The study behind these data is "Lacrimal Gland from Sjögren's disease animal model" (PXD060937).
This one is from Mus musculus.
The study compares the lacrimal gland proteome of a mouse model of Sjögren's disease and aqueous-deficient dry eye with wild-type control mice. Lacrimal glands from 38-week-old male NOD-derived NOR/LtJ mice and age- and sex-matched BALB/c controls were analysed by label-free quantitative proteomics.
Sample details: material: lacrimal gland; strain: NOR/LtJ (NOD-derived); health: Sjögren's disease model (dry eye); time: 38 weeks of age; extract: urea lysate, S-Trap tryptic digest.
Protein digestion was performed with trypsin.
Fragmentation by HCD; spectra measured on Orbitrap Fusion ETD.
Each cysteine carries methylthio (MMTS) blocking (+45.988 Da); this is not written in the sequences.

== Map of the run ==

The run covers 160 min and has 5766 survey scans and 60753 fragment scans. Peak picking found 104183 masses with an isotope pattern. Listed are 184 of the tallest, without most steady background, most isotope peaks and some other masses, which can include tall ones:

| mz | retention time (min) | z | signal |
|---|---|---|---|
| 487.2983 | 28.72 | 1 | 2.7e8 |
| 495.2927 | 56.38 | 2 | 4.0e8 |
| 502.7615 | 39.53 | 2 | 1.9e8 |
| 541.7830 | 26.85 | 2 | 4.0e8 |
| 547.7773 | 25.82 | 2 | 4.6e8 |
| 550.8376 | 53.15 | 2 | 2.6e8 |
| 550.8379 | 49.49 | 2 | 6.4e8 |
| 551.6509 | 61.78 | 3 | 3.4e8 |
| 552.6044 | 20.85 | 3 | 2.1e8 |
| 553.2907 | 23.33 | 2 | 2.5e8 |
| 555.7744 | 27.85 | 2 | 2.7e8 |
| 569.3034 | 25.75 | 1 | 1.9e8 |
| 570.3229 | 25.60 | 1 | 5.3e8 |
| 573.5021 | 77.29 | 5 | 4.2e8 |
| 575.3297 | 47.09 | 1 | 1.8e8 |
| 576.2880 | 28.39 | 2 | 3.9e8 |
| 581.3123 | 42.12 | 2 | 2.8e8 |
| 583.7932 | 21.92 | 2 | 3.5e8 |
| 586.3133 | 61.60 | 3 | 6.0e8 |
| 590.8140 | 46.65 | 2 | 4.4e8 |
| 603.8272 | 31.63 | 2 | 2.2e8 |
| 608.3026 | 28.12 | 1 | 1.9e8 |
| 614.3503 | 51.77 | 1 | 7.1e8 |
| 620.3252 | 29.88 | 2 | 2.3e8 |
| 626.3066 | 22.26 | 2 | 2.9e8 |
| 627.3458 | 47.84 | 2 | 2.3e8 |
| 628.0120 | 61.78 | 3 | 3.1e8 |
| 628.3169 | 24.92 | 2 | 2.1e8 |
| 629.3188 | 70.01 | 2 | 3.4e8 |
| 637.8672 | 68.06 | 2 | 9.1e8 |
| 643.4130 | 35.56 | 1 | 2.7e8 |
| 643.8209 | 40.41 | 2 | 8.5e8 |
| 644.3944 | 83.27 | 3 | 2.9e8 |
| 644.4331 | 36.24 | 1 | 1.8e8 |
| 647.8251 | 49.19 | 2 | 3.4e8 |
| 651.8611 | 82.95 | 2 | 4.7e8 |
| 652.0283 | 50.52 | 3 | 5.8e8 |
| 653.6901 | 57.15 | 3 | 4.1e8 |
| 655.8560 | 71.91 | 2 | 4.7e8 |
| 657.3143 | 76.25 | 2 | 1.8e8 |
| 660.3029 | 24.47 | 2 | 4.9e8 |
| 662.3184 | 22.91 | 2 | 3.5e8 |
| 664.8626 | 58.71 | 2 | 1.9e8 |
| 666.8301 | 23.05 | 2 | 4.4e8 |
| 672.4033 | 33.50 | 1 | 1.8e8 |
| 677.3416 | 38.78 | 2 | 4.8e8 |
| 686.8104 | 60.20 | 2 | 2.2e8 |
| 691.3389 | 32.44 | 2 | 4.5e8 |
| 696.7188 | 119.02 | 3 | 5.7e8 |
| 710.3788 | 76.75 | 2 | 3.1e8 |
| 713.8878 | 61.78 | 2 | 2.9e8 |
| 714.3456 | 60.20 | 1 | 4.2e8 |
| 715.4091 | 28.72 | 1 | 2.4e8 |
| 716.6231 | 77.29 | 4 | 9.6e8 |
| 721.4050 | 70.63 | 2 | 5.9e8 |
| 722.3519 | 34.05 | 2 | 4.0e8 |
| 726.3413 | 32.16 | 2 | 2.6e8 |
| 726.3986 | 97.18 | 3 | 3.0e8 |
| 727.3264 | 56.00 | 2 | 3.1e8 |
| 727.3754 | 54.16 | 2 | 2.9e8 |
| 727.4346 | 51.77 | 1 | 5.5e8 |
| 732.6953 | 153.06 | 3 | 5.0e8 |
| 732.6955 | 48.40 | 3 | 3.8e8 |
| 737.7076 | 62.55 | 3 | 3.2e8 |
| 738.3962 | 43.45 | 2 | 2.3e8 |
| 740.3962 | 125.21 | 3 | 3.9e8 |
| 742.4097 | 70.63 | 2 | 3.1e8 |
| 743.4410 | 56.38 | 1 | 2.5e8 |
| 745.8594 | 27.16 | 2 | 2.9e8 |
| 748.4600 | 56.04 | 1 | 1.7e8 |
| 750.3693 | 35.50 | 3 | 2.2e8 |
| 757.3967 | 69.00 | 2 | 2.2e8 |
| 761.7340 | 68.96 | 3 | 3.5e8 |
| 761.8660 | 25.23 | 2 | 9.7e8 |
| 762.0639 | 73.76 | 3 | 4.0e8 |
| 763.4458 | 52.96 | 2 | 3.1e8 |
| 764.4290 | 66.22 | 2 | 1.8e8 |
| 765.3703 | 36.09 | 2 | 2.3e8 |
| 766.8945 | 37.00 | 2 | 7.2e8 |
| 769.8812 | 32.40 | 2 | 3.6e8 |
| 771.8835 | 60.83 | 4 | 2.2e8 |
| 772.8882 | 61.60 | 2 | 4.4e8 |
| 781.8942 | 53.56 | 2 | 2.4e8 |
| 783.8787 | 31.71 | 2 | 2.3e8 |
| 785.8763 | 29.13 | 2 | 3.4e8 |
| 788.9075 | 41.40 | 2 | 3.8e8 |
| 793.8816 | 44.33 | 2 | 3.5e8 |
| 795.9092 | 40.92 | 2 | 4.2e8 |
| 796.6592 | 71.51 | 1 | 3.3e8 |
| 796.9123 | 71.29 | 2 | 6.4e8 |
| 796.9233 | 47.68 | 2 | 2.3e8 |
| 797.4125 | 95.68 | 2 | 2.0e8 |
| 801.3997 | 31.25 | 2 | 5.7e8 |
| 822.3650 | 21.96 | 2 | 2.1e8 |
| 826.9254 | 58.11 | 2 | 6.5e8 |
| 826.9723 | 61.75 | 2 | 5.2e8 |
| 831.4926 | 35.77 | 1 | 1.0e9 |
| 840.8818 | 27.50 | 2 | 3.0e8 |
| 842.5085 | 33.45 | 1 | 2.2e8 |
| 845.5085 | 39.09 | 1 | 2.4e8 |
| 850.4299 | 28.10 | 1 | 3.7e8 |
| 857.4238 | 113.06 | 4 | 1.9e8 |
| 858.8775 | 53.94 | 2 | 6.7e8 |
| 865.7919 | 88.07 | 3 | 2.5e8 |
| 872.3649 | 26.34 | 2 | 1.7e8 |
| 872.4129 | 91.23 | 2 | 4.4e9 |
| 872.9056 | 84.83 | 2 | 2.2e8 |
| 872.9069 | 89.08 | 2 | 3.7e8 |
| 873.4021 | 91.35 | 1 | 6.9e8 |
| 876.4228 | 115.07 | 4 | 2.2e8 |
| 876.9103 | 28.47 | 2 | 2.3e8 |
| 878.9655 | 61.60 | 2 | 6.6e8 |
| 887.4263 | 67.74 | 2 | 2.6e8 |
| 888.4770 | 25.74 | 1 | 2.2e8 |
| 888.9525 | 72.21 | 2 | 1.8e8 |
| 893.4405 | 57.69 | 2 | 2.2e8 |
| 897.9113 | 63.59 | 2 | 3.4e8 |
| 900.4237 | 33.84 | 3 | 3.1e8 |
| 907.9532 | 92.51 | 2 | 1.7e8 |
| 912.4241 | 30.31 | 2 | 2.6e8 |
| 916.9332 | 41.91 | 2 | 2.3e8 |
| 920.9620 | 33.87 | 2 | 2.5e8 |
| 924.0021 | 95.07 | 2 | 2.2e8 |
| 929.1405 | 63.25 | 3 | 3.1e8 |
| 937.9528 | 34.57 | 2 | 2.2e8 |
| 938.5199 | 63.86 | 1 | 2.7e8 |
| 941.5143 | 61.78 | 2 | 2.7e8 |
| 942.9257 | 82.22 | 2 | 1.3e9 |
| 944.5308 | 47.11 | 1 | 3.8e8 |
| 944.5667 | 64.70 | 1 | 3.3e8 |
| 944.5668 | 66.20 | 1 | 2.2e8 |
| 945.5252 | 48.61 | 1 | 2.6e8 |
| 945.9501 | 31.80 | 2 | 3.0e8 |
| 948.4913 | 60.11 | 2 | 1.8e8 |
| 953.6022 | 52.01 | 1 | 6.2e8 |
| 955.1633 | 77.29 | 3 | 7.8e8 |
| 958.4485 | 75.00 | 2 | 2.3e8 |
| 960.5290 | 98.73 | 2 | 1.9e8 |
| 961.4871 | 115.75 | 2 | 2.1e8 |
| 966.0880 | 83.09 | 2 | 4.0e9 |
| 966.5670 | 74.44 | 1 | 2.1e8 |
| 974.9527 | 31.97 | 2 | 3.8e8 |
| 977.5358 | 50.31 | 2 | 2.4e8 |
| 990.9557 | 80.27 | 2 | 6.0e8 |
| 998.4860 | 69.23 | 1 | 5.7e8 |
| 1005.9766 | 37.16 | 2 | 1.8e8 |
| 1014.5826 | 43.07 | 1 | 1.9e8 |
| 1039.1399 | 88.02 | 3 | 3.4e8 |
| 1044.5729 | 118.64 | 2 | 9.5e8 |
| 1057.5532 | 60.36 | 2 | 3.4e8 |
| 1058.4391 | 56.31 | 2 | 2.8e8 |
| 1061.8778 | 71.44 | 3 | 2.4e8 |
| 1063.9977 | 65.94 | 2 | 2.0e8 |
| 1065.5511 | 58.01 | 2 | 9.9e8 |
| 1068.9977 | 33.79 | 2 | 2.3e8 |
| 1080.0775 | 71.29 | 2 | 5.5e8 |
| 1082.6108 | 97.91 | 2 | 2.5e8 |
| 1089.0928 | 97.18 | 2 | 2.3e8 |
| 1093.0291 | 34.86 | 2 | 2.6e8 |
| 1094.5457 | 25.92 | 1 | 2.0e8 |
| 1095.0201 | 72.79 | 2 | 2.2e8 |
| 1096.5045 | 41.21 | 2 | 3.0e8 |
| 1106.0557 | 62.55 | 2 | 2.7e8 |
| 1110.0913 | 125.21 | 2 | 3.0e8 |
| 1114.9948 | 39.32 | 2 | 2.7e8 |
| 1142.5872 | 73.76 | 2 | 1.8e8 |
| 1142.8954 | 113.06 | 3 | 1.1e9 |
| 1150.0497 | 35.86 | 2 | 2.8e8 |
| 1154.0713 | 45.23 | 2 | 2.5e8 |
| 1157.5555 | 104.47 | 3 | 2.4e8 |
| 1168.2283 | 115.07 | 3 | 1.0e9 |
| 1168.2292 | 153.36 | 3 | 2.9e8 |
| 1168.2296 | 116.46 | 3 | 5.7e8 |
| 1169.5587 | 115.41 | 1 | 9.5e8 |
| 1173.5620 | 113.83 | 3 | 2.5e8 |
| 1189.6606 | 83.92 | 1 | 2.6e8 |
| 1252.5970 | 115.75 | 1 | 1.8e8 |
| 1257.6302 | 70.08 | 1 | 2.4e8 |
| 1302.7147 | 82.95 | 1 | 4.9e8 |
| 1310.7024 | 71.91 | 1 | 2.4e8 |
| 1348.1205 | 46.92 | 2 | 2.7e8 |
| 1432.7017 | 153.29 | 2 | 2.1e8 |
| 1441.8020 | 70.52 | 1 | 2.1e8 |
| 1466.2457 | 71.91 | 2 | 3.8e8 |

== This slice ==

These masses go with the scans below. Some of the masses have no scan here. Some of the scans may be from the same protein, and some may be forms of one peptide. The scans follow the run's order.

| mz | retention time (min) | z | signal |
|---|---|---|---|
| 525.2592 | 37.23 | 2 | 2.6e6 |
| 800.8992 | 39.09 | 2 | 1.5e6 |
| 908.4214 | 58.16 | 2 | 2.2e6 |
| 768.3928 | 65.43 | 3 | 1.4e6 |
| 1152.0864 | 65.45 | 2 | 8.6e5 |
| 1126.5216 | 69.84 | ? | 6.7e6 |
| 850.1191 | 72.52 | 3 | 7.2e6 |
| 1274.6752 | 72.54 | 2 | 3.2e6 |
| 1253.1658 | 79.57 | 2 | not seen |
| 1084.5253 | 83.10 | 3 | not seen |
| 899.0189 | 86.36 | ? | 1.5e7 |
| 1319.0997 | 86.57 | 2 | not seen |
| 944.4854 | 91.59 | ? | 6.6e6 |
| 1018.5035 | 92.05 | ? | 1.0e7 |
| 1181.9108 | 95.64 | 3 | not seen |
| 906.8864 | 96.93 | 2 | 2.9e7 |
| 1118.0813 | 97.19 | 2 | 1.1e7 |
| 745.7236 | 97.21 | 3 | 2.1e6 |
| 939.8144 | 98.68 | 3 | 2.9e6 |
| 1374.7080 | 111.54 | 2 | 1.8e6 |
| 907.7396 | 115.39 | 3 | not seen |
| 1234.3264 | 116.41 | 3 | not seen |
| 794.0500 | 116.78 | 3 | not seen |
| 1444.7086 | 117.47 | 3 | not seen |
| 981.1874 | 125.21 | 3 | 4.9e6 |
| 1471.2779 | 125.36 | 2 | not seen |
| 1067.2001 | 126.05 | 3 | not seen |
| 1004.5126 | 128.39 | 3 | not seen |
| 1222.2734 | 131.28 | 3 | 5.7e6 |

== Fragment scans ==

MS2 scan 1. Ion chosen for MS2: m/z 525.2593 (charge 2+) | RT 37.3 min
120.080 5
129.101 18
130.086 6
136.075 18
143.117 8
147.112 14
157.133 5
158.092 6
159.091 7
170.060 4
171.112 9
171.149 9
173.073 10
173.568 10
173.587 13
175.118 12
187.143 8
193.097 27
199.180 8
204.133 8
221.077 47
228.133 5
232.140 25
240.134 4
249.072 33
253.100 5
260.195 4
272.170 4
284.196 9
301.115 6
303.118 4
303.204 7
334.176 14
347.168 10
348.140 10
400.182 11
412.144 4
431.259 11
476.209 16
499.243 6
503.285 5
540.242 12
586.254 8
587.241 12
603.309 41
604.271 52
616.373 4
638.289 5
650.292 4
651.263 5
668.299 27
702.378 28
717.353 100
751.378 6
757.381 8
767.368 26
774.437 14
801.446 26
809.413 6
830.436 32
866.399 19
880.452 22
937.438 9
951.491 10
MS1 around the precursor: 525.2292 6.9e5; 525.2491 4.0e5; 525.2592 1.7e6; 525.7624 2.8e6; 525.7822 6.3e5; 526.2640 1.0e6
Fragment assignments: y(1) +K = 147.112, y(2) +G = 204.133, y(3) +V = 303.204, y(5) +GA = 431.259, y(7) +GD = 603.309, y(8) +V = 702.378, y(9) +V = 801.446, b(2) +CV = 249.072, b(3) +V = 348.140, y(1)-H2O = 129.101, y(1)-NH3 = 130.086, a(2) = 221.077, int(GAV) = 228.133, int(GDGA) = 301.115
First choice: CVVVGDGAVGK
Probability correct: 0.99
Lower-ranked matches: nothing close
From: Cell division control protein 42 homolog (Cdc42, P60766) (or a close relative)
Probable co-eluting peptide: GYILQEDGR, charge 2, m/z 525.76; its peaks: y(1) = 175.118, y(2) = 232.140, b(3) = 334.176, y(3) = 347.168, y(4) = 476.209, y(5) = 604.271, y(6) = 717.353, y(7) = 830.436

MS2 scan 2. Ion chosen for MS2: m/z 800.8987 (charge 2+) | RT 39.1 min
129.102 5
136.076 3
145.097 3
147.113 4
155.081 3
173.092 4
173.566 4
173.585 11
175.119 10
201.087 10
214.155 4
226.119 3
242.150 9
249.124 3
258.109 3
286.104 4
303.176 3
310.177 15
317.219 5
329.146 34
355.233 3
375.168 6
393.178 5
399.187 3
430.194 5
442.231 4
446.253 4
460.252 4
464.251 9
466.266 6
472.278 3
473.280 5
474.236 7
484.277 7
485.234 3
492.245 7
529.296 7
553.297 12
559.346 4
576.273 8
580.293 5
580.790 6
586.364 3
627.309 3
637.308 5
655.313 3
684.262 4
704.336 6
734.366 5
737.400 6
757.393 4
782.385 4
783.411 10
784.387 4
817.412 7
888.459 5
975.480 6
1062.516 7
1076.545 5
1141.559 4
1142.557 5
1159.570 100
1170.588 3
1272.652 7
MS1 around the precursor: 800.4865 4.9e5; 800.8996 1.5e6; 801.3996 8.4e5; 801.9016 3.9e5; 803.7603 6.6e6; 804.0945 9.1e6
Fragment assignments: y(1) +R = 175.119, y(2) +Q = 303.176, y(5) +GSE = 576.273, y(6) +Q = 704.336, y(7) +L = 817.412, y(8) +A = 888.459, y(9) +S = 975.480, y(10) +S = 1062.516, y(11) +P = 1159.570, y(11)++ = 580.293, y(12) +L = 1272.652, b(2) +AE = 201.087, b(3) +Q = 329.146, b(4) +L = 442.231, b(8) = 784.387, y(11)-H2O = 1141.559, y(11)-NH3 = 1142.557, a(2) = 173.092, int(QL-CO) = 214.155, int(QL) = 242.150, int(EQ) = 258.109, y(11)++ isotope = 580.790
First choice: AEQLPSSALQGSEQR
Probability correct: 0.99
Lower-ranked matches: nothing close
From: Rab GTPase-binding effector protein 2 (Rabep2, Q91WG2)

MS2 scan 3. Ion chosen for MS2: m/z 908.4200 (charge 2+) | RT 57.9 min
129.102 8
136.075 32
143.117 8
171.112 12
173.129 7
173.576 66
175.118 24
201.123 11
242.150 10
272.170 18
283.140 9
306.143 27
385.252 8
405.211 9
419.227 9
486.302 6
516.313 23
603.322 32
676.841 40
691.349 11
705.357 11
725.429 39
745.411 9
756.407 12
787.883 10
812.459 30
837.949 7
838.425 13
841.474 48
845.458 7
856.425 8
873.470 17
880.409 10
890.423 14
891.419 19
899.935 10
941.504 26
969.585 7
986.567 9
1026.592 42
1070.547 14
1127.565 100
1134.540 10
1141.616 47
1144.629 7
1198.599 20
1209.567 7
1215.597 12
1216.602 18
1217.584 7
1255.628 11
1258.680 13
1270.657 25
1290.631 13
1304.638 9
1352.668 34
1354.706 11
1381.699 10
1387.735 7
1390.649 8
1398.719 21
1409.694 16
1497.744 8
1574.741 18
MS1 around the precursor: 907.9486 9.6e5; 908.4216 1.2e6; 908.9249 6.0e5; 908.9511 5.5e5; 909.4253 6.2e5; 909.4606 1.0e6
Fragment assignments: y(1) +R = 175.118, y(2) +P = 272.170, y(3) +L = 385.252, y(4) +T = 486.302, y(7) +PAA = 725.429, y(8) +S = 812.459, y(9) +E = 941.504, y(10) +E = 1070.547, y(11) +G = 1127.565, y(12) +A = 1198.599, y(13) +G = 1255.628, y(14) +P = 1352.668, y(14)++ = 676.841, y(15) +G = 1409.694, y(15)++ = 705.357, b(2) +GL = 171.112, a(2) = 143.117, int(GPGA) = 283.140
First choice: GLCSGPGAGEESPAATLPR
Probability correct: 0.99
Lower-ranked matches: nothing close
From: Membrane-associated progesterone receptor component 2 (Pgrmc2, Q80UU9)

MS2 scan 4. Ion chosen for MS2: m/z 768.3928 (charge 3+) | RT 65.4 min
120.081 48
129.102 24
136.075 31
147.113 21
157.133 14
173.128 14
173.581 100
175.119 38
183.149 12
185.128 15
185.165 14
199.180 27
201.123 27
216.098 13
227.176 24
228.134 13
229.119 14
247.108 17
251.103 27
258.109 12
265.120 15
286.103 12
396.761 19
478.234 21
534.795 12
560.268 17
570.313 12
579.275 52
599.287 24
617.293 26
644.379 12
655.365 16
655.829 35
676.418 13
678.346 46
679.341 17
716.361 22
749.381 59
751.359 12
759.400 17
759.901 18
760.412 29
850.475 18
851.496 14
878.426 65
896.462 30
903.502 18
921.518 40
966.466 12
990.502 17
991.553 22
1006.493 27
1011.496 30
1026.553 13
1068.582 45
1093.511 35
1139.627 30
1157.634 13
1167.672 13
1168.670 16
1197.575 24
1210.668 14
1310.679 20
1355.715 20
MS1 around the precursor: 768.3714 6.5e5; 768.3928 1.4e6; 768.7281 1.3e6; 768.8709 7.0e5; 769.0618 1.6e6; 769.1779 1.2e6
Fragment assignments: y(1) +R = 175.119, y(4) +SSE = 478.234, y(5) +T = 579.275, y(6) +V = 678.346, y(7) +A = 749.381, y(8) +E = 878.426, y(9) +Q = 1006.493, y(10) +S = 1093.511, b(2) +AL = 185.128, b(7) = 676.418, b(9) +SS = 850.475, b(10) +A = 921.518, b(11) +F = 1068.582, b(11)++ = 534.795, b(12) +A = 1139.627, b(12)++ = 570.313, b(13) +A = 1210.668, b(10)-H2O = 903.502, a(2) = 157.133, int(LS-CO) = 173.128, int(LS) = 201.123, int(SQ) = 216.098, int(QE) = 258.109, Imm-F = 120.081
First choice: ALALGHLSSAFAASQEAVTSSER
Probability correct: 0.99
Lower-ranked matches: nothing close
From: GPI-anchor transamidase component PIGS (Pigs, Q6PD26)

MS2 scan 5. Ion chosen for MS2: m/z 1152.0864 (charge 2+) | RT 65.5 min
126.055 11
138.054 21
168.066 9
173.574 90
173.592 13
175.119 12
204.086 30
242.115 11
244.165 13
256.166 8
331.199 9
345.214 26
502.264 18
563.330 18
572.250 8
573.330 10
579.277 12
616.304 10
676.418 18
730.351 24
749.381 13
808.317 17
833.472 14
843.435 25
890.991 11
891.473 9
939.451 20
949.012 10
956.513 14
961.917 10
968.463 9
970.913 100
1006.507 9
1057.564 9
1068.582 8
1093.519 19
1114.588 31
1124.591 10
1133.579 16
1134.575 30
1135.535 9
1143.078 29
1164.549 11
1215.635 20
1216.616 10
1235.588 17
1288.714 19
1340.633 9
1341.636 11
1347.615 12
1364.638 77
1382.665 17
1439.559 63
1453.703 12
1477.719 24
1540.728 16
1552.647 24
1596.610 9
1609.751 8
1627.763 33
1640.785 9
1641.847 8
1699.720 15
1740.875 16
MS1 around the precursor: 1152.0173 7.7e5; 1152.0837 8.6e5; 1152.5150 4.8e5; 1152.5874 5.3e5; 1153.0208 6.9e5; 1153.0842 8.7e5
The same neutral mass as scan 4, in a different charge state and at about the same time. Recurring here: scan 4's b(7), b(11), y(1), y(5), y(7) and y(10).
Fragment assignments: y(1) +R = 175.119, y(5) = 579.277, y(7) +AV = 749.381, y(10) +SQE = 1093.519, y(11) +A = 1164.549, y(12) +A = 1235.588, y(13) +F = 1382.665, y(14) +A = 1453.703, y(15) +S = 1540.728, y(16) +S = 1627.763, y(18)++ +HL = 939.451, b(3) +ALA = 256.166, b(6) +LGH = 563.330, b(7) +L = 676.418, b(11) = 1068.582, y(13)-H2O = 1364.638, y(16)-H2O = 1609.751, precursor-H2O++ = 1143.078
First choice: ALALGHLSSAFAASQEAVTSSER
Probability correct: 0.99
Lower-ranked matches: nothing close
From: GPI-anchor transamidase component PIGS (Pigs, Q6PD26)

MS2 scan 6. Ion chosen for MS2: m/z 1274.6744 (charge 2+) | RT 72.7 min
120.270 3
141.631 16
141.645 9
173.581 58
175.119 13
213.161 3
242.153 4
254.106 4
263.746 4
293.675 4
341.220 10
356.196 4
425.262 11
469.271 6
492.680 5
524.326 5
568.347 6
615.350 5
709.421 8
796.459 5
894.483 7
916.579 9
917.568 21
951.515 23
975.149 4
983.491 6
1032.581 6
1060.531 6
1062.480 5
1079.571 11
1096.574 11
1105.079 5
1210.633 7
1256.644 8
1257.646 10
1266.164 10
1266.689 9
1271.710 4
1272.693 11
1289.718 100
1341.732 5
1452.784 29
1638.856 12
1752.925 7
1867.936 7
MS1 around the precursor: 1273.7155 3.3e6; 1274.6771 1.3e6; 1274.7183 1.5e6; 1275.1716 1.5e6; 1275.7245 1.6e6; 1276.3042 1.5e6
Fragment assignments: y(1) +R = 175.119, y(3) +HL = 425.262, y(4) +V = 524.326, y(6) +GQ = 709.421, y(8) +GQ = 894.483, y(9) +G = 951.515, y(10) +Q = 1079.571, y(12) +PL = 1289.718, y(13) +Y = 1452.784, y(14) +W = 1638.856, y(15) +N = 1752.925, y(16) +D = 1867.936, b(2) +VL = 213.161, b(3) +Q = 341.220, b(5) +AG = 469.271, b(6) +V = 568.347, b(8) +LD = 796.459, b(10) +NW = 1096.574, y(12)-NH3 = 1272.693, y(19)-NH3++ = 1060.531, precursor-NH3++ = 1266.164, int(LQ) = 242.153, int(QAGV) = 356.196
First choice: VLQAGVLDNWYPLQGGQGQVHLR
Probability correct: 0.99
Lower-ranked matches: nothing close
From: Extended synaptotagmin-1 (Esyt1, Q3U7R1)

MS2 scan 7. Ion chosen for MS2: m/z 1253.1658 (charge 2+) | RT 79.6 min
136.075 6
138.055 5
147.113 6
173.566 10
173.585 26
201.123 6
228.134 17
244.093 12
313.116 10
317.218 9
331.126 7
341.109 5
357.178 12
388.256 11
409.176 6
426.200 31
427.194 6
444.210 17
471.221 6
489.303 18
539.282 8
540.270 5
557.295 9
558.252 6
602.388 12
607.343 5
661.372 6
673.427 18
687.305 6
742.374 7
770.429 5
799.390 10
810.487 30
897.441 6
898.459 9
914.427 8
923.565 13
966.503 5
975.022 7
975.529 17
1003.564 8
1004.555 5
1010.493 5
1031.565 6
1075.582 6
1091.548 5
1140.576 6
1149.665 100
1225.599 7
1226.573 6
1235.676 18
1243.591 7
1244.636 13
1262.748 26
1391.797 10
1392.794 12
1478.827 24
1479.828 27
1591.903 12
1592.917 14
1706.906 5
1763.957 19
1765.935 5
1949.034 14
Fragment assignments: y(1) +K = 147.113, y(3) +GL = 317.218, y(4) +A = 388.256, y(5) +T = 489.303, y(6) +L = 602.388, y(7) +A = 673.427, y(8) +H = 810.487, y(9) +L = 923.565, y(11) +PE = 1149.665, y(12) +L = 1262.748, y(13) +E = 1391.797, y(14) +S = 1478.827, y(15) +L = 1591.903, y(17) +GD = 1763.957, y(19) +GQ = 1949.034, y(19)++ = 975.022, y(20)++ +I = 1031.565, b(2) +IN = 228.134, b(3) +E = 357.178, b(4) +S = 444.210, b(5) +I = 557.295, b(7) +GQ = 742.374, b(8) +G = 799.390, b(9) +D = 914.427, b(12) +LSE = 1243.591, y(19)-NH3++ = 966.503, b(4)-H2O = 426.200, b(5)-H2O = 539.282, b(5)-NH3 = 540.270, b(10)-NH3 = 1010.493, int(SI) = 201.123, int(NE) = 244.093, int(NES-H2O) = 313.116, int(NES) = 331.126, int(PELHAL) = 661.372, y(13) isotope = 1392.794, y(14) isotope = 1479.828, y(15) isotope = 1592.917
First choice: INESIGQGDLSELPELHALTAGLK
Probability correct: 0.99
Lower-ranked matches: nothing close
From: Peroxisomal acyl-coenzyme A oxidase 1 (Acox1, Q9R0H0)

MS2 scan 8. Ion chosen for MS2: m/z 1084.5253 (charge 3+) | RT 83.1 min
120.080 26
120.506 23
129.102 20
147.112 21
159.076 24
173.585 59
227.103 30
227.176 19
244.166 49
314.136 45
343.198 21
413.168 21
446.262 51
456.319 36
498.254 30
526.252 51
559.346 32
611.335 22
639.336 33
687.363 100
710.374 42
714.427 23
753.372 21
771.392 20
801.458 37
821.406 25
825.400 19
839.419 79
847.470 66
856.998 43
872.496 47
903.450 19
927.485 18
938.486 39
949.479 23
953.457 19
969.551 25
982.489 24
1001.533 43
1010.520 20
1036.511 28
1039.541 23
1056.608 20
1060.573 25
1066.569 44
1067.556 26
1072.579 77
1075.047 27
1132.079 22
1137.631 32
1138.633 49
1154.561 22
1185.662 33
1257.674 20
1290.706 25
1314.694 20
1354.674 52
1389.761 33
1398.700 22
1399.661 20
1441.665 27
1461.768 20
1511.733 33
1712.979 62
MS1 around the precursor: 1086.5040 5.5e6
Fragment assignments: y(1) +K = 147.112, y(7) = 714.427, y(8) +S = 801.458, y(9) +A = 872.496, y(10) +E = 1001.533, y(11) +A = 1072.579, y(12) +I = 1185.662, y(13) +E = 1314.694, y(14) +F = 1461.768, y(20)++ = 982.489, y(22)++ +WL = 1132.079, y(26)++ = 1354.674, b(2) +SA = 159.076, y(1)-H2O = 129.102, int(PES) = 314.136, Imm-F = 120.080
First choice: SAAPESPGYQWLSDGSGVFEIAEASGVRPGTK selected as M+1
Probability correct: 0.85
Lower-ranked matches: nothing close
From: Heat shock protein 75 kDa, mitochondrial (Trap1, Q9CQN1)

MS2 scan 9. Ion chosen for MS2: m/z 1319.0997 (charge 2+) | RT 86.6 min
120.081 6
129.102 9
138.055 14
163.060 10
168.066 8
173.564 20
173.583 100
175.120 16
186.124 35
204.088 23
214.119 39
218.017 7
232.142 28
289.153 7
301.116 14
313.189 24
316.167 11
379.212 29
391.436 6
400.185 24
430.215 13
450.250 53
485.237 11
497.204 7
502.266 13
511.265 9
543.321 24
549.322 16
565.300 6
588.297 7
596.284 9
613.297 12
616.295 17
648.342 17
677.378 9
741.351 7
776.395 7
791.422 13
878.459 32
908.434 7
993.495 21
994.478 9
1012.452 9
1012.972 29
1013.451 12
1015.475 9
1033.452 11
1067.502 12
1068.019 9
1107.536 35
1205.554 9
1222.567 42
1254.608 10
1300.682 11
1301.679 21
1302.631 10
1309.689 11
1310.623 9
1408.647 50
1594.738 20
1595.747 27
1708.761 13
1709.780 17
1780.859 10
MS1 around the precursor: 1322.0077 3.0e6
Fragment assignments: y(1) +R = 175.120, y(2) +G = 232.142, y(3) +F = 379.212, y(4) +A = 450.250, y(5) +V = 549.322, y(6) +Q = 677.378, y(7) +N = 791.422, y(8) +S = 878.459, y(9) +D = 993.495, y(10) +N = 1107.536, y(11) +D = 1222.567, y(12) +W = 1408.647, y(13) +W = 1594.738, y(14) +N = 1708.761, y(17)++ +PFA = 1012.452, b(2) +NV = 214.119, b(3) +V = 313.189, b(5) +N[+0.9840]G = 485.237, b(6) +Q = 613.297, y(18)-H2O++ = 1067.502, b(6)-NH3 = 596.284, a(2) = 186.124, int(N[+0.9840]GQ) = 301.116, int(PFA) = 316.167, int(VN[+0.9840]GQ) = 400.185, int(GQPF) = 430.215, int(PFANW) = 616.295, Imm-F = 120.081, y(13) isotope = 1595.747
First choice: NVVN[+0.9840]GQPFANWWDNDSNQVAFGR selected as M+1
Probability correct: 0.90
Lower-ranked matches: nothing close
From: Alpha-amylase 1 (Amy1, P00687)

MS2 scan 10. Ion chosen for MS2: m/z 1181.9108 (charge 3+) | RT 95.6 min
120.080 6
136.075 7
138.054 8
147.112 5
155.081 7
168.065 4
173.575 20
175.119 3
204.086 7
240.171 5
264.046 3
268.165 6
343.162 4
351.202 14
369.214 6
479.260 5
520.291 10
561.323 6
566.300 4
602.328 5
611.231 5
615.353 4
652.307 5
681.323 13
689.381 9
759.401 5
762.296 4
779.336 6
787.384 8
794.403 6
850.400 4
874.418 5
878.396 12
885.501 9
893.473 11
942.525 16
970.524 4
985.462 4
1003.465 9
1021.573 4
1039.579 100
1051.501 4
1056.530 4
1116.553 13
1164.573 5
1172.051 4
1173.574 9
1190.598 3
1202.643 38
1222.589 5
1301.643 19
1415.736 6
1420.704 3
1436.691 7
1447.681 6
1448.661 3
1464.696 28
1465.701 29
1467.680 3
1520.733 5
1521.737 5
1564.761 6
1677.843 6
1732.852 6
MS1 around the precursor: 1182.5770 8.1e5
Fragment assignments: y(1) +K = 147.112, y(5) = 561.323, y(6) +Q = 689.381, y(8) +PV = 885.501, y(9) +G = 942.525, y(10) +P = 1039.579, y(10)++ = 520.291, y(11) +Y = 1202.643, y(13) +NV = 1415.736, y(14) +C = 1564.761, y(26)++ = 1447.681, b(7) = 787.384, b(8) +S = 874.418, b(9) +E = 1003.465, b(10) +L = 1116.553, b(11) +G = 1173.574, b(12) +Q = 1301.643, b(13) +Y = 1464.696, y(10)-H2O = 1021.573, b(9)-H2O = 985.462, a(13) = 1436.691, int(PG) = 155.081, int(CN) = 264.046, int(PGI) = 268.165, int(PGPV) = 351.202, int(PGIT) = 369.214, int(PGPVQ) = 479.260, Imm-F = 120.080, Imm-Y = 136.075, b(13) isotope = 1465.701
First choice: GFFNALHSELGQYPGITFCNVYPGPVQSDIVK
Probability correct: 0.99
Lower-ranked matches: nothing close
From: Dehydrogenase/reductase SDR family member 7 (Dhrs7, Q9CXR1)

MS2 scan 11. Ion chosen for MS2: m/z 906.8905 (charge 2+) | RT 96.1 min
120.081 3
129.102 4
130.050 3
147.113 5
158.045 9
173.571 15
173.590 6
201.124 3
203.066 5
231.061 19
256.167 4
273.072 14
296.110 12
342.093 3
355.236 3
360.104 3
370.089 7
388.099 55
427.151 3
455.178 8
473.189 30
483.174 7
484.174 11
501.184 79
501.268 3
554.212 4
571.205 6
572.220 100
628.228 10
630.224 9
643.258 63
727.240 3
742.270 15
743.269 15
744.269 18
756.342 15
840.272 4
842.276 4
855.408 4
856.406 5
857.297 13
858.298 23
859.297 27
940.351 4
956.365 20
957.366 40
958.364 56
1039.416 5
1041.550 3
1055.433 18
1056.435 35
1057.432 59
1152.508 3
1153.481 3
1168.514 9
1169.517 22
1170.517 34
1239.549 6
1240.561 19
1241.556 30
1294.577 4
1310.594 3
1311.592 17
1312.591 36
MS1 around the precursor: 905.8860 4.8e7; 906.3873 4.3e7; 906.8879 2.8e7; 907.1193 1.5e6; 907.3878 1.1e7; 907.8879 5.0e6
Fragment assignments: y(1) +K = 147.113, y(2) +C = 296.110, y(3) +M = 427.151, y(4) +G = 484.174, y(5) +S = 571.205, y(6) +G = 628.228, y(7) +N = 742.270, y(8) +D = 857.297, y(9) +V = 956.365, y(10) +V = 1055.433, y(11) +L = 1168.514, y(12) +A = 1239.549, b(2) +DD = 231.061, b(3) +E = 360.104, b(4) +L = 473.189, y(1)-H2O = 129.102, y(8)-NH3 = 840.272, b(3)-H2O = 342.093, b(4)-H2O = 455.178, b(13)-NH3 = 1312.591, a(2) = 203.066
First choice: DDELTALVVDNGSGMCK
Probability correct: 0.99
Lower-ranked matches: nothing close
From: Beta-actin-like protein 2 (Actbl2, Q8BFZ3)

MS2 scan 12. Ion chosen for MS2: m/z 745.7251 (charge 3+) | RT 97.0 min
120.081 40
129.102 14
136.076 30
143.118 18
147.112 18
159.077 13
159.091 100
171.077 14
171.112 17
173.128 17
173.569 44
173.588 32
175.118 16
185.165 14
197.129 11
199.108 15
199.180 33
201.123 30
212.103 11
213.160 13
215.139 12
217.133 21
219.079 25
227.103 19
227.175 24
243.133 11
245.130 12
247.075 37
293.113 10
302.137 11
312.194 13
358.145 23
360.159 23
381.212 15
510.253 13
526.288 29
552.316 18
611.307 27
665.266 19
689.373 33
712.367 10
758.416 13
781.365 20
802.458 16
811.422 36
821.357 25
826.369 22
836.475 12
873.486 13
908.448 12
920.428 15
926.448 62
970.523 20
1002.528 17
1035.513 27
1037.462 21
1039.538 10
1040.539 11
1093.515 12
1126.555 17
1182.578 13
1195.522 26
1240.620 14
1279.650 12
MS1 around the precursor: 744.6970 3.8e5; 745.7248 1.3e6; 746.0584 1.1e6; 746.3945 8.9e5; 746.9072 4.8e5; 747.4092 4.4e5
Fragment assignments: y(1) +K = 147.112, y(3) +AY = 381.212, y(4) +E = 510.253, y(5) +T = 611.307, y(7) +SL = 811.422, y(8) +D = 926.448, y(9) +L = 1039.538, y(10) +S = 1126.555, y(11) +N = 1240.620, b(2) +AV = 171.112, y(1)-H2O = 129.102, y(8)-H2O = 908.448, a(2) = 143.118, int(PTL) = 312.194, int(PTLVD) = 526.288, Imm-Y = 136.076, Imm-W = 159.091, y(9) isotope = 1040.539
First choice: AVWPTLVDINSLDSLTEAYK
Probability correct: 0.99
Lower-ranked matches: nothing close
From: Peroxisomal acyl-coenzyme A oxidase 1 (Acox1, Q9R0H0)

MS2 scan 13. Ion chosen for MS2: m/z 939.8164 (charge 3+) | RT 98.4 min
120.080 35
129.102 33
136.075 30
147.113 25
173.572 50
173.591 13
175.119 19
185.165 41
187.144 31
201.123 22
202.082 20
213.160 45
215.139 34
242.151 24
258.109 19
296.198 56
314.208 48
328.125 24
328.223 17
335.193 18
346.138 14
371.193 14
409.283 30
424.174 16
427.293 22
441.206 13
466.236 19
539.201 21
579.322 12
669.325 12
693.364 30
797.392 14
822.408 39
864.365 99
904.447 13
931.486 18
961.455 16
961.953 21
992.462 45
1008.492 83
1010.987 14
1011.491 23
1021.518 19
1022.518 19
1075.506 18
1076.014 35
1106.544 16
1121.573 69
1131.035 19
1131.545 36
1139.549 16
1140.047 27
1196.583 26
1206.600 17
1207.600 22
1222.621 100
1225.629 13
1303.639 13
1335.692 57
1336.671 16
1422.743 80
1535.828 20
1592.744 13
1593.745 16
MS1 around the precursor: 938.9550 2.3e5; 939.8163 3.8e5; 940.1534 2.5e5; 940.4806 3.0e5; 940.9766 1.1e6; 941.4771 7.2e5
Fragment assignments: y(1) +K = 147.113, y(3) +CQ = 424.174, y(4) +D = 539.201, y(7) +PLD = 864.365, y(8) +K = 992.462, y(10) +TI = 1206.600, y(13) +EQE = 1592.744, y(16)++ +DTI = 961.455, y(17)++ +V = 1010.987, y(18)++ +E = 1075.506, y(19)++ +Q = 1139.549, b(2) +LV = 213.160, b(3) +T = 314.208, b(4) +L = 427.293, y(1)-H2O = 129.102, y(19)-NH3++ = 1131.035, b(3)-H2O = 296.198, b(4)-H2O = 409.283, a(2) = 185.165, int(TLL) = 328.223, int(LQE) = 371.193, y(16)++ isotope = 961.953, y(17)++ isotope = 1011.491, y(18)++ isotope = 1076.014, y(19)-NH3++ isotope = 1131.545, y(19)++ isotope = 1140.047, y(10) isotope = 1207.600, y(13) isotope = 1593.745
First choice: LVTLLQEVDTIEQETIKPLDDCQK
Probability correct: 0.99
Lower-ranked matches: nothing close
From: Cytokine receptor-like factor 3 (Crlf3, Q9Z2L7)

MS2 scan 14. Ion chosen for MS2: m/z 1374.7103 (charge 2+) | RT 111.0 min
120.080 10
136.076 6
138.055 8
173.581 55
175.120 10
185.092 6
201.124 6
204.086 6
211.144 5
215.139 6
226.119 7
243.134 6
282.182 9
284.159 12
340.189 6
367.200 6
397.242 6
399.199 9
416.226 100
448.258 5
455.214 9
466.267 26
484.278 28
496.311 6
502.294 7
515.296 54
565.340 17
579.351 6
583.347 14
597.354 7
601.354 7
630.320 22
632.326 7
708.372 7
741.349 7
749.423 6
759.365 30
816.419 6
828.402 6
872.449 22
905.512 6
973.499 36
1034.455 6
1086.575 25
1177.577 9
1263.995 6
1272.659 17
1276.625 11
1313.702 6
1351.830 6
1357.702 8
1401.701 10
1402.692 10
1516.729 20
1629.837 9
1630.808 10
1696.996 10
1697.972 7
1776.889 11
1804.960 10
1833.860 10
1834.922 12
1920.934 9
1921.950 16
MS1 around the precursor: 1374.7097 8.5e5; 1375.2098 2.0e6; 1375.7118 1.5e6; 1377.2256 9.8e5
Fragment assignments: y(1) +R = 175.120, y(4) +PSG = 416.226, y(5) +V = 515.296, y(6) +D = 630.320, y(7) +E = 759.365, y(8) +L = 872.449, y(9) +T = 973.499, y(10) +L = 1086.575, y(11) +W = 1272.659, y(12) +E = 1401.701, y(13) +D = 1516.729, y(14) +L = 1629.837, y(15) +F = 1776.889, y(17) +SG = 1920.934, b(5) = 502.294, b(6) +V = 601.354, y(4)-NH3 = 399.199, y(7)-H2O = 741.349, b(3)-H2O = 282.182, b(5)-H2O = 484.278, b(6)-H2O = 583.347, int(PS) = 185.092, int(SL) = 201.124, int(LT) = 215.139, int(LE) = 243.134, int(VPS) = 284.159, Imm-F = 120.080, y(17) isotope = 1921.950
First choice: VSLTTVLNSGFLDEWLTLEDVPSGR
Probability correct: 0.99
Lower-ranked matches: nothing close
From: Extended synaptotagmin-1 (Esyt1, Q3U7R1)

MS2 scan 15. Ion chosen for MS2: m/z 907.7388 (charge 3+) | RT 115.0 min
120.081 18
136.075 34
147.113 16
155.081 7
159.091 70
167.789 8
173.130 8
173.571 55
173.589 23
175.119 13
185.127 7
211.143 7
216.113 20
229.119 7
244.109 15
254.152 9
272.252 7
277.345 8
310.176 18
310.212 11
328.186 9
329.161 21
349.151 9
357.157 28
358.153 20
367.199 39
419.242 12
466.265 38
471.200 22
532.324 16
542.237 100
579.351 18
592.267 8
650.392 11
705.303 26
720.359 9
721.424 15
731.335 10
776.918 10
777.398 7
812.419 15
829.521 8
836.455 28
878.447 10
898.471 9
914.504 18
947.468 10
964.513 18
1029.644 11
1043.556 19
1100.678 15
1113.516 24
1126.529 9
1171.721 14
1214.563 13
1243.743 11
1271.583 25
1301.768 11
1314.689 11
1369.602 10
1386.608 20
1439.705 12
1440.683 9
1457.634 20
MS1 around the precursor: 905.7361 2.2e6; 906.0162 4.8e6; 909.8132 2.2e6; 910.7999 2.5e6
Fragment assignments: y(1) +K = 147.113, y(2) +Y = 310.176, y(3) +G = 367.199, y(4) +V = 466.265, y(5) +I = 579.351, y(6) +A = 650.392, y(7) +A = 721.424, y(8) +D = 836.455, y(9) +Q = 964.513, y(10) +C = 1113.516, y(11) +T = 1214.563, y(12) +G = 1271.583, y(13) +D = 1386.608, y(14) +A = 1457.634, b(3) +[+42.0106]-AGW = 357.157, b(4) +N = 471.200, b(5) +A = 542.237, b(6) +Y = 705.303, y(13)-NH3 = 1369.602, a(3) = 329.161, int(GW-CO) = 216.113, int(ID) = 229.119, int(GW) = 244.109, int(NAY) = 349.151, int(GWN) = 358.153, Imm-Y = 136.075, Imm-W = 159.091
First choice: [+42.0106]-AGWNAYIDSLMADGTCQDAAIVGYK
Probability correct: 0.99
Lower-ranked matches: nothing close
From: Profilin-1 (Pfn1, P62962)

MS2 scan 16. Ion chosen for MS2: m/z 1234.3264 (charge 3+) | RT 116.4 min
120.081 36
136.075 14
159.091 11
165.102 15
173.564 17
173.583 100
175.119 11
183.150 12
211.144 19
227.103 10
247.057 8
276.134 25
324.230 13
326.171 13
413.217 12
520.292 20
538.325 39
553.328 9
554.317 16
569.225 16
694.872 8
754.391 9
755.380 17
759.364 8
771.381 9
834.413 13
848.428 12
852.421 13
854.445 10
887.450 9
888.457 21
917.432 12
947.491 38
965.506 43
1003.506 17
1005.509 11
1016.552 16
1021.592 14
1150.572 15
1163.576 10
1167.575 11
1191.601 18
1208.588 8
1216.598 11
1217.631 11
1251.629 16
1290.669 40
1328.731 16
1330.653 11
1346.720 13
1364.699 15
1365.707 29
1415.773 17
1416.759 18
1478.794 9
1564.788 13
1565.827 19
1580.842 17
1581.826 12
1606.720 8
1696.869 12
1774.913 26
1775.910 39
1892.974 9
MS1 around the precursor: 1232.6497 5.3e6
Fragment assignments: y(12) = 1328.731, y(13) +S = 1415.773, y(16) +PCL = 1774.913, b(8) = 852.421, b(9) +L = 965.506, b(11) +PE = 1191.601, b(12) +V = 1290.669, y(26)-NH3++ = 1416.759, b(8)-H2O = 834.413, b(9)-H2O = 947.491, int(PLL) = 324.230, int(PEV) = 326.171, int(PLLVD) = 538.325, y(16) isotope = 1775.910
First choice: ASHIQLDSLPEVPLLVDVPCLSAQLDDSILNIVK
Probability correct: 0.60
Lower-ranked matches: nothing close
From: Cytokine receptor-like factor 3 (Crlf3, Q9Z2L7), if the peptide is right

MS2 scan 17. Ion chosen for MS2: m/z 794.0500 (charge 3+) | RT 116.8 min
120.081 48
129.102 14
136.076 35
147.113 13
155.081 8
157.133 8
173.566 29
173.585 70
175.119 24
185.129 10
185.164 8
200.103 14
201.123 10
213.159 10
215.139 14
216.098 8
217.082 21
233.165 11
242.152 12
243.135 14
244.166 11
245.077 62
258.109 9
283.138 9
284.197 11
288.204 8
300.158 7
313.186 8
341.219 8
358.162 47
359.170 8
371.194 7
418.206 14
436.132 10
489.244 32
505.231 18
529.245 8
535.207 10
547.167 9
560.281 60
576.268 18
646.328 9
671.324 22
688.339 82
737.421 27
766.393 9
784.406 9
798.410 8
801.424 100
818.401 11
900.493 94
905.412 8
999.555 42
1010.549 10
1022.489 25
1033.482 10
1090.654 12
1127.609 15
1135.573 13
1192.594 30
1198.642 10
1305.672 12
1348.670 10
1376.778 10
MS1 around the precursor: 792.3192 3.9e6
Fragment assignments: y(1) +R = 175.119, y(3) +NE = 418.206, y(4) +A = 489.244, y(5) +A = 560.281, y(6) +Q = 688.339, y(7) +L = 801.424, y(8) +V = 900.493, y(9) +V = 999.555, b(2) +DE = 245.077, b(3) +L = 358.162, b(4) +F = 505.231, b(5) +A = 576.268, b(7) +LE = 818.401, b(9) +QS = 1033.482, a(2) = 217.082, int(AL-CO) = 157.133, int(AL) = 185.129, int(VL-CO) = 185.164, int(AQ) = 200.103, int(VL) = 213.159, int(EL-CO) = 215.139, int(QS) = 216.098, int(LQ) = 242.152, int(EL) = 243.135, int(EQ) = 258.109, int(LQA) = 313.186, int(VLQ) = 341.219, int(LEQ) = 371.194, int(QSCA) = 436.132, Imm-F = 120.081
First choice: DELFALEQSCAQVVLQAANER
Probability correct: 0.99
Lower-ranked matches: nothing close
From: Fascin (Fscn1, Q61553)

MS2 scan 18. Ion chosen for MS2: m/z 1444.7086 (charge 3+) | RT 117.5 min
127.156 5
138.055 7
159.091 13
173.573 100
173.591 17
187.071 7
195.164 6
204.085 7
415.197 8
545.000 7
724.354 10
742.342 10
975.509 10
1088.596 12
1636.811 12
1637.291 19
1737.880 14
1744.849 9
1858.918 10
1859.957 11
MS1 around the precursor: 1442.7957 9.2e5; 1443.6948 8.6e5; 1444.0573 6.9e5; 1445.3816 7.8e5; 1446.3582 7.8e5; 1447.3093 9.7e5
Fragment assignments: y(9) = 975.509, y(10) +L = 1088.596, y(15) = 1744.849, y(28)++ = 1636.811, b(2) +GE = 187.071, b(9)-H2O = 742.342, Imm-W = 159.091
First choice: GEGTGTLGSVSLPLSELLQEDQLCLDHWFALSGQGQVLMR selected as M+1
Probability correct: 0.20
Lower-ranked matches: GEGTGTLGSVSLPLSELLQ[+0.9840]EDQLCLDHWFALSGQGQVLMR, probability 0.20; GEGTGTLGSVSLPLSELLQEDQ[+0.9840]LCLDHWFALSGQGQVLMR, probability 0.20
From: Extended synaptotagmin-1 (Esyt1, Q3U7R1), if the peptide is right

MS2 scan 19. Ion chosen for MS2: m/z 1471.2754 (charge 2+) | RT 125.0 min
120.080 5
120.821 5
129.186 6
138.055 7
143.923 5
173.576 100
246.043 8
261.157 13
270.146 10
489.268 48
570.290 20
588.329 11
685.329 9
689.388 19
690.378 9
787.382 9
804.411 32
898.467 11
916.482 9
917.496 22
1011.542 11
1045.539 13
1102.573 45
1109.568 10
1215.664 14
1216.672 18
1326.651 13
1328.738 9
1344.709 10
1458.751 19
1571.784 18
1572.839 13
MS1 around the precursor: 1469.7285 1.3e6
Fragment assignments: y(2) +NK = 261.157, y(4) +DL = 489.268, y(5) +V = 588.329, y(6) +T = 689.388, y(7) +D = 804.411, y(8) +L = 917.496, y(9) +Q = 1045.539, y(10) +G = 1102.573, y(11) +L = 1215.664, y(13) +DQ = 1458.751, b(9) = 916.482, y(7)-NH3 = 787.382, b(6)-H2O = 570.290, b(9)-H2O = 898.467, b(10)-H2O = 1011.542, y(11) isotope = 1216.672
First choice: NSVSSLLSQLNNLLDQLGQLDTVDLNK
Probability correct: 0.90
Lower-ranked matches: nothing close
From: Laminin subunit gamma-1 (Lamc1, P02468)

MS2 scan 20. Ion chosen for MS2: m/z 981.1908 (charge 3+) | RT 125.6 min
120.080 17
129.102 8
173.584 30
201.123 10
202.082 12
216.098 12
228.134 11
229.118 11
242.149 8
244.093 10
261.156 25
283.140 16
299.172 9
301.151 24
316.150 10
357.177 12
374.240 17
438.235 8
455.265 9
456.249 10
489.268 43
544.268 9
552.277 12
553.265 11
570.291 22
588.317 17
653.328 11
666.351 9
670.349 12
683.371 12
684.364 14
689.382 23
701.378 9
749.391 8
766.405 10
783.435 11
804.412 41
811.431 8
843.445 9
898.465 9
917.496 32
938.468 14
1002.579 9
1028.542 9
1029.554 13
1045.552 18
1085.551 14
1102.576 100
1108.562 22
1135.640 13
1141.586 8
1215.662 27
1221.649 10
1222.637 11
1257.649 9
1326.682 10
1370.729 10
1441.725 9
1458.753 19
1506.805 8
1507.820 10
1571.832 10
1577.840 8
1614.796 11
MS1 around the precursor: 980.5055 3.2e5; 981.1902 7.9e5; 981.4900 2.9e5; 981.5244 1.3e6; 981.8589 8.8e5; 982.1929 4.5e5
The same neutral mass as scan 19, in a different charge state. The peaks in common include scan 19's y(4), y(6), y(7), y(8), y(9), y(10), y(11) and y(13).
Fragment assignments: y(2) +NK = 261.156, y(3) +L = 374.240, y(4) +D = 489.268, y(6) +TV = 689.382, y(7) +D = 804.412, y(8) +L = 917.496, y(9) +Q = 1045.552, y(10) +G = 1102.576, y(11) +L = 1215.662, y(13) +DQ = 1458.753, y(14) +L = 1571.832, b(2) +NS = 202.082, b(3) +V = 301.151, b(7) = 701.378, b(10) +SQL = 1029.554, b(12) +NN = 1257.649, b(13) +L = 1370.729, y(1)-H2O = 129.102, y(10)-NH3 = 1085.551, y(12)-NH3 = 1326.682, y(13)-NH3 = 1441.725, b(3)-H2O = 283.140, b(6)-H2O = 570.291, b(7)-H2O = 683.371, b(7)-NH3 = 684.364, b(9)-H2O = 898.465, int(SL) = 201.123, int(SQ) = 216.098, int(LN) = 228.134, int(LD) = 229.118, int(QL) = 242.149, int(DQ) = 244.093, int(QLG) = 299.172, int(DTV) = 316.150, int(LDQ) = 357.177, int(LNNL) = 455.265, int(NLLD) = 456.249
First choice: NSVSSLLSQLNNLLDQLGQLDTVDLNK
Probability correct: 0.99
Lower-ranked matches: nothing close
From: Laminin subunit gamma-1 (Lamc1, P02468)

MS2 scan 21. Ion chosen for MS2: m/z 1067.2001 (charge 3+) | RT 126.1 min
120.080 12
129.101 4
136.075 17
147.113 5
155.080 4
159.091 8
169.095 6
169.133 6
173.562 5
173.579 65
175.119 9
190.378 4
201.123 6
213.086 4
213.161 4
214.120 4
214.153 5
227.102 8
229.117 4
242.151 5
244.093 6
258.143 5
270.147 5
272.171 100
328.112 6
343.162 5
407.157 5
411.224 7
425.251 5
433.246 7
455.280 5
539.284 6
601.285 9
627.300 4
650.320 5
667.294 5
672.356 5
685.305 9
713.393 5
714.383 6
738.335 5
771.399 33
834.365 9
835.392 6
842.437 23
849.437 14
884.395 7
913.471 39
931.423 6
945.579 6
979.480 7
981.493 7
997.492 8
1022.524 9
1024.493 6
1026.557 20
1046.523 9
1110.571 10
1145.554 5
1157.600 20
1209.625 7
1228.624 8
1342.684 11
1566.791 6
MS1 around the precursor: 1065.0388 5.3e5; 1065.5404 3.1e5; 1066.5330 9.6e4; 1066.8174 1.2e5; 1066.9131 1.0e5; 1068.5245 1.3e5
Fragment assignments: y(1) +R = 175.119, y(2) +P = 272.171, y(5) +VDD = 601.285, y(6) +L = 714.383, y(7) +G = 771.399, y(8) +A = 842.437, y(9) +A = 913.471, y(10) +I = 1026.557, y(11) +M = 1157.600, y(12) +A = 1228.624, y(13) +N = 1342.684, b(6) = 685.305, b(8) +AQ = 884.395, b(9) +L = 997.492, b(10) +L = 1110.571, b(11) +V = 1209.625, b(3)-H2O = 328.112, b(6)-H2O = 667.294, b(7)-H2O = 738.335, b(9)-H2O = 979.480, int(DP) = 213.086, int(LV) = 213.161, int(QL-CO) = 214.153, int(EP) = 227.102, int(QL) = 242.151, int(DQ) = 244.093, int(VDQ) = 343.162, int(YEN) = 407.157, int(PELA) = 411.224, int(PELAQ) = 539.284, Imm-Y = 136.075
First choice: ESEPELAQLLVDQIYENAMIAAGLVDDPR
Probability correct: 0.99
Lower-ranked matches: nothing close
From: Heat shock protein 75 kDa, mitochondrial (Trap1, Q9CQN1)

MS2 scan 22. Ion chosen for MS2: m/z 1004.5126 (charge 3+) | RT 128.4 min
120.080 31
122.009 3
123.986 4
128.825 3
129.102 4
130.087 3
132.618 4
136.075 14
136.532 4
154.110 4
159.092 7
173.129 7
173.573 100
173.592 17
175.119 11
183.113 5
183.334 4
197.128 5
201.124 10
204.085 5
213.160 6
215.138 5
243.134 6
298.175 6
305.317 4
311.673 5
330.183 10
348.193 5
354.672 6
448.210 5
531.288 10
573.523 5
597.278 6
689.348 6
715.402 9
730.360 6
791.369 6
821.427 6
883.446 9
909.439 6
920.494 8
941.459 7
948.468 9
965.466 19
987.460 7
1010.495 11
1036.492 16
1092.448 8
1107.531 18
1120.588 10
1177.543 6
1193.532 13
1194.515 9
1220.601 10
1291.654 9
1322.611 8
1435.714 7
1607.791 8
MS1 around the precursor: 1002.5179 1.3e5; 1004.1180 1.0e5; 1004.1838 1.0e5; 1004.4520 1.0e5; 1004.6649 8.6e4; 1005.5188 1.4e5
Fragment assignments: y(1) +R = 175.119, y(5) = 531.288, y(7) +AL = 715.402, y(9) +CT = 965.466, y(10) +A = 1036.492, y(11) +A = 1107.531, y(12) +I = 1220.601, y(13) +A = 1291.654, b(16) = 1607.791, int(SPL) = 298.175, int(SFL-H2O) = 330.183, int(SFL) = 348.193, Imm-F = 120.080
First choice: SATETIGSFLDSTSPLLAIAACTALGEIGR
Probability correct: 0.90
Lower-ranked matches: nothing close
From: Proteasome adapter and scaffold protein ECM29 (Ecpas, Q6PDI5)

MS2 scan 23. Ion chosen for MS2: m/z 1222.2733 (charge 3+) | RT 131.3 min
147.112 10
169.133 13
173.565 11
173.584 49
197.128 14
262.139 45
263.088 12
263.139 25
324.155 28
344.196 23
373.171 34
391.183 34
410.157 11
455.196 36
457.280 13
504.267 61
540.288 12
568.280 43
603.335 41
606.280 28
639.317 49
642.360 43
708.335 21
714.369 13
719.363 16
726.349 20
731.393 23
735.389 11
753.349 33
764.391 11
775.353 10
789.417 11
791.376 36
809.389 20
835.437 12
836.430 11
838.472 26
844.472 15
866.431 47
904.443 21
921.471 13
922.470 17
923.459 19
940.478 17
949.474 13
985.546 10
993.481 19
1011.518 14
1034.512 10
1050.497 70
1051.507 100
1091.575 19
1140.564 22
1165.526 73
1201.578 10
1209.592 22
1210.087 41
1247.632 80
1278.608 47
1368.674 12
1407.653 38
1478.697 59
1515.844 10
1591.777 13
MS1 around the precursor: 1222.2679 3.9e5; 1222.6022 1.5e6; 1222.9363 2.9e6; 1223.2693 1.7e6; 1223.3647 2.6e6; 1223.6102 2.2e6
Fragment assignments: y(1) +K = 147.112, y(2) +D = 262.139, y(3) +E = 391.183, y(4) +L = 504.267, y(5) +V = 603.335, y(6) +Q = 731.393, y(7) +L = 844.472, y(8) +C = 993.481, y(9) +G = 1050.497, y(10) +D = 1165.526, y(11) +L = 1278.608, y(12) +E = 1407.653, y(13) +A = 1478.697, y(14) +L = 1591.777, y(22)++ = 1209.592, b(2) +MM = 263.088, b(3) +F = 410.157, b(5) +PV = 606.280, b(6) +F = 753.349, b(7) +L = 866.431, b(8) +G = 923.459, b(9) +Q = 1051.507, b(11) +PV = 1247.632, y(3)-H2O = 373.171, y(6)-NH3 = 714.369, int(PV-CO) = 169.133, int(PV) = 197.128, int(PPE) = 324.155, int(FPV) = 344.196, int(PPEM) = 455.196, int(PVFL) = 457.280, int(PPEML) = 568.280, int(PPEMLA) = 639.317, int(PVFLGQ) = 642.360, y(22)++ isotope = 1210.087
First choice: MMFPVFLGQPVPPEMLASTLAELDGCLQVLEDK
Probability correct: 0.90
Lower-ranked matches: nothing close
From: glutathione transferase (Gm20441, G3UYJ7)

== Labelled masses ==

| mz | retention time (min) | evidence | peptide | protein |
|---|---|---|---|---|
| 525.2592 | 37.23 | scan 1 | CVVVGDGAVGK | Cdc42 (or a close relative) |
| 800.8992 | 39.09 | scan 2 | AEQLPSSALQGSEQR | Rabep2 |
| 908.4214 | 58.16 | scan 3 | GLCSGPGAGEESPAATLPR | Pgrmc2 |
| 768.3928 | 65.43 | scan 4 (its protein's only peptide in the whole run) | ALALGHLSSAFAASQEAVTSSER | Pigs (rests on one peptide) |
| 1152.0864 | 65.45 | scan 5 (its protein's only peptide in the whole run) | ALALGHLSSAFAASQEAVTSSER | Pigs (rests on one peptide) |
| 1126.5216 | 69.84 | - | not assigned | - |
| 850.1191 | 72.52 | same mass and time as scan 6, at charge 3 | VLQAGVLDNWYPLQGGQGQVHLR | Esyt1 |
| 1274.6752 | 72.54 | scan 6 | VLQAGVLDNWYPLQGGQGQVHLR | Esyt1 |
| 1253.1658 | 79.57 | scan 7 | INESIGQGDLSELPELHALTAGLK | Acox1 |
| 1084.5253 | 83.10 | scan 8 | SAAPESPGYQWLSDGSGVFEIAEASGVRPGTK selected as M+1 | Trap1 |
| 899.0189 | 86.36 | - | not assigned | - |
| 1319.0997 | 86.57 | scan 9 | NVVN[+0.9840]GQPFANWWDNDSNQVAFGR selected as M+1 | Amy1 |
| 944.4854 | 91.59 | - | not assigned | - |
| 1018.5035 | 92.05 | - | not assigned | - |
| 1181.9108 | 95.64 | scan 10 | GFFNALHSELGQYPGITFCNVYPGPVQSDIVK | Dhrs7 |
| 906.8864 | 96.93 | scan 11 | DDELTALVVDNGSGMCK | Actbl2 |
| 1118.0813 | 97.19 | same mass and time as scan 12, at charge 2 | AVWPTLVDINSLDSLTEAYK | Acox1 |
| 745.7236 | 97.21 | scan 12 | AVWPTLVDINSLDSLTEAYK | Acox1 |
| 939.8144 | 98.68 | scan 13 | LVTLLQEVDTIEQETIKPLDDCQK | Crlf3 |
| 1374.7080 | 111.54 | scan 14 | VSLTTVLNSGFLDEWLTLEDVPSGR | Esyt1 |
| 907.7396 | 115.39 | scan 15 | [+42.0106]-AGWNAYIDSLMADGTCQDAAIVGYK | Pfn1 |
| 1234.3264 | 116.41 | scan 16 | ASHIQLDSLPEVPLLVDVPCLSAQLDDSILNIVK (uncertain) | Crlf3, if the peptide is right |
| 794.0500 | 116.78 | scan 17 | DELFALEQSCAQVVLQAANER | Fscn1 |
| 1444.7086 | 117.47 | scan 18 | GEGTGTLGSVSLPLSELLQEDQLCLDHWFALSGQGQVLMR selected as M+1 (only a guess) | Esyt1, if the peptide is right |
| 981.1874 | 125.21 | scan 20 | NSVSSLLSQLNNLLDQLGQLDTVDLNK | Lamc1 |
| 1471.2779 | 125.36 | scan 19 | NSVSSLLSQLNNLLDQLGQLDTVDLNK | Lamc1 |
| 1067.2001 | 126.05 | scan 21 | ESEPELAQLLVDQIYENAMIAAGLVDDPR | Trap1 |
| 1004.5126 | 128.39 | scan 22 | SATETIGSFLDSTSPLLAIAACTALGEIGR | Ecpas |
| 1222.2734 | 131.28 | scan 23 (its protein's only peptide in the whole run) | MMFPVFLGQPVPPEMLASTLAELDGCLQVLEDK | glutathione transferase (G3UYJ7) (rests on one peptide) |

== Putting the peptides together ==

- Scans 6 and 14: 2 peptides of Extended synaptotagmin-1 (Esyt1, Q3U7R1). These scans cover residues 413-435 and 723-747 of its 1092 residues. Scan 18 may belong here too.
- Scans 7 and 12: 2 peptides of Peroxisomal acyl-coenzyme A oxidase 1 (Acox1, Q9R0H0). These scans cover residues 355-378 and 469-488 of its 661 residues.
- Scans 8 and 21: 2 peptides of Heat shock protein 75 kDa, mitochondrial (Trap1, Q9CQN1). These scans cover residues 223-254 and 661-689 of its 706 residues.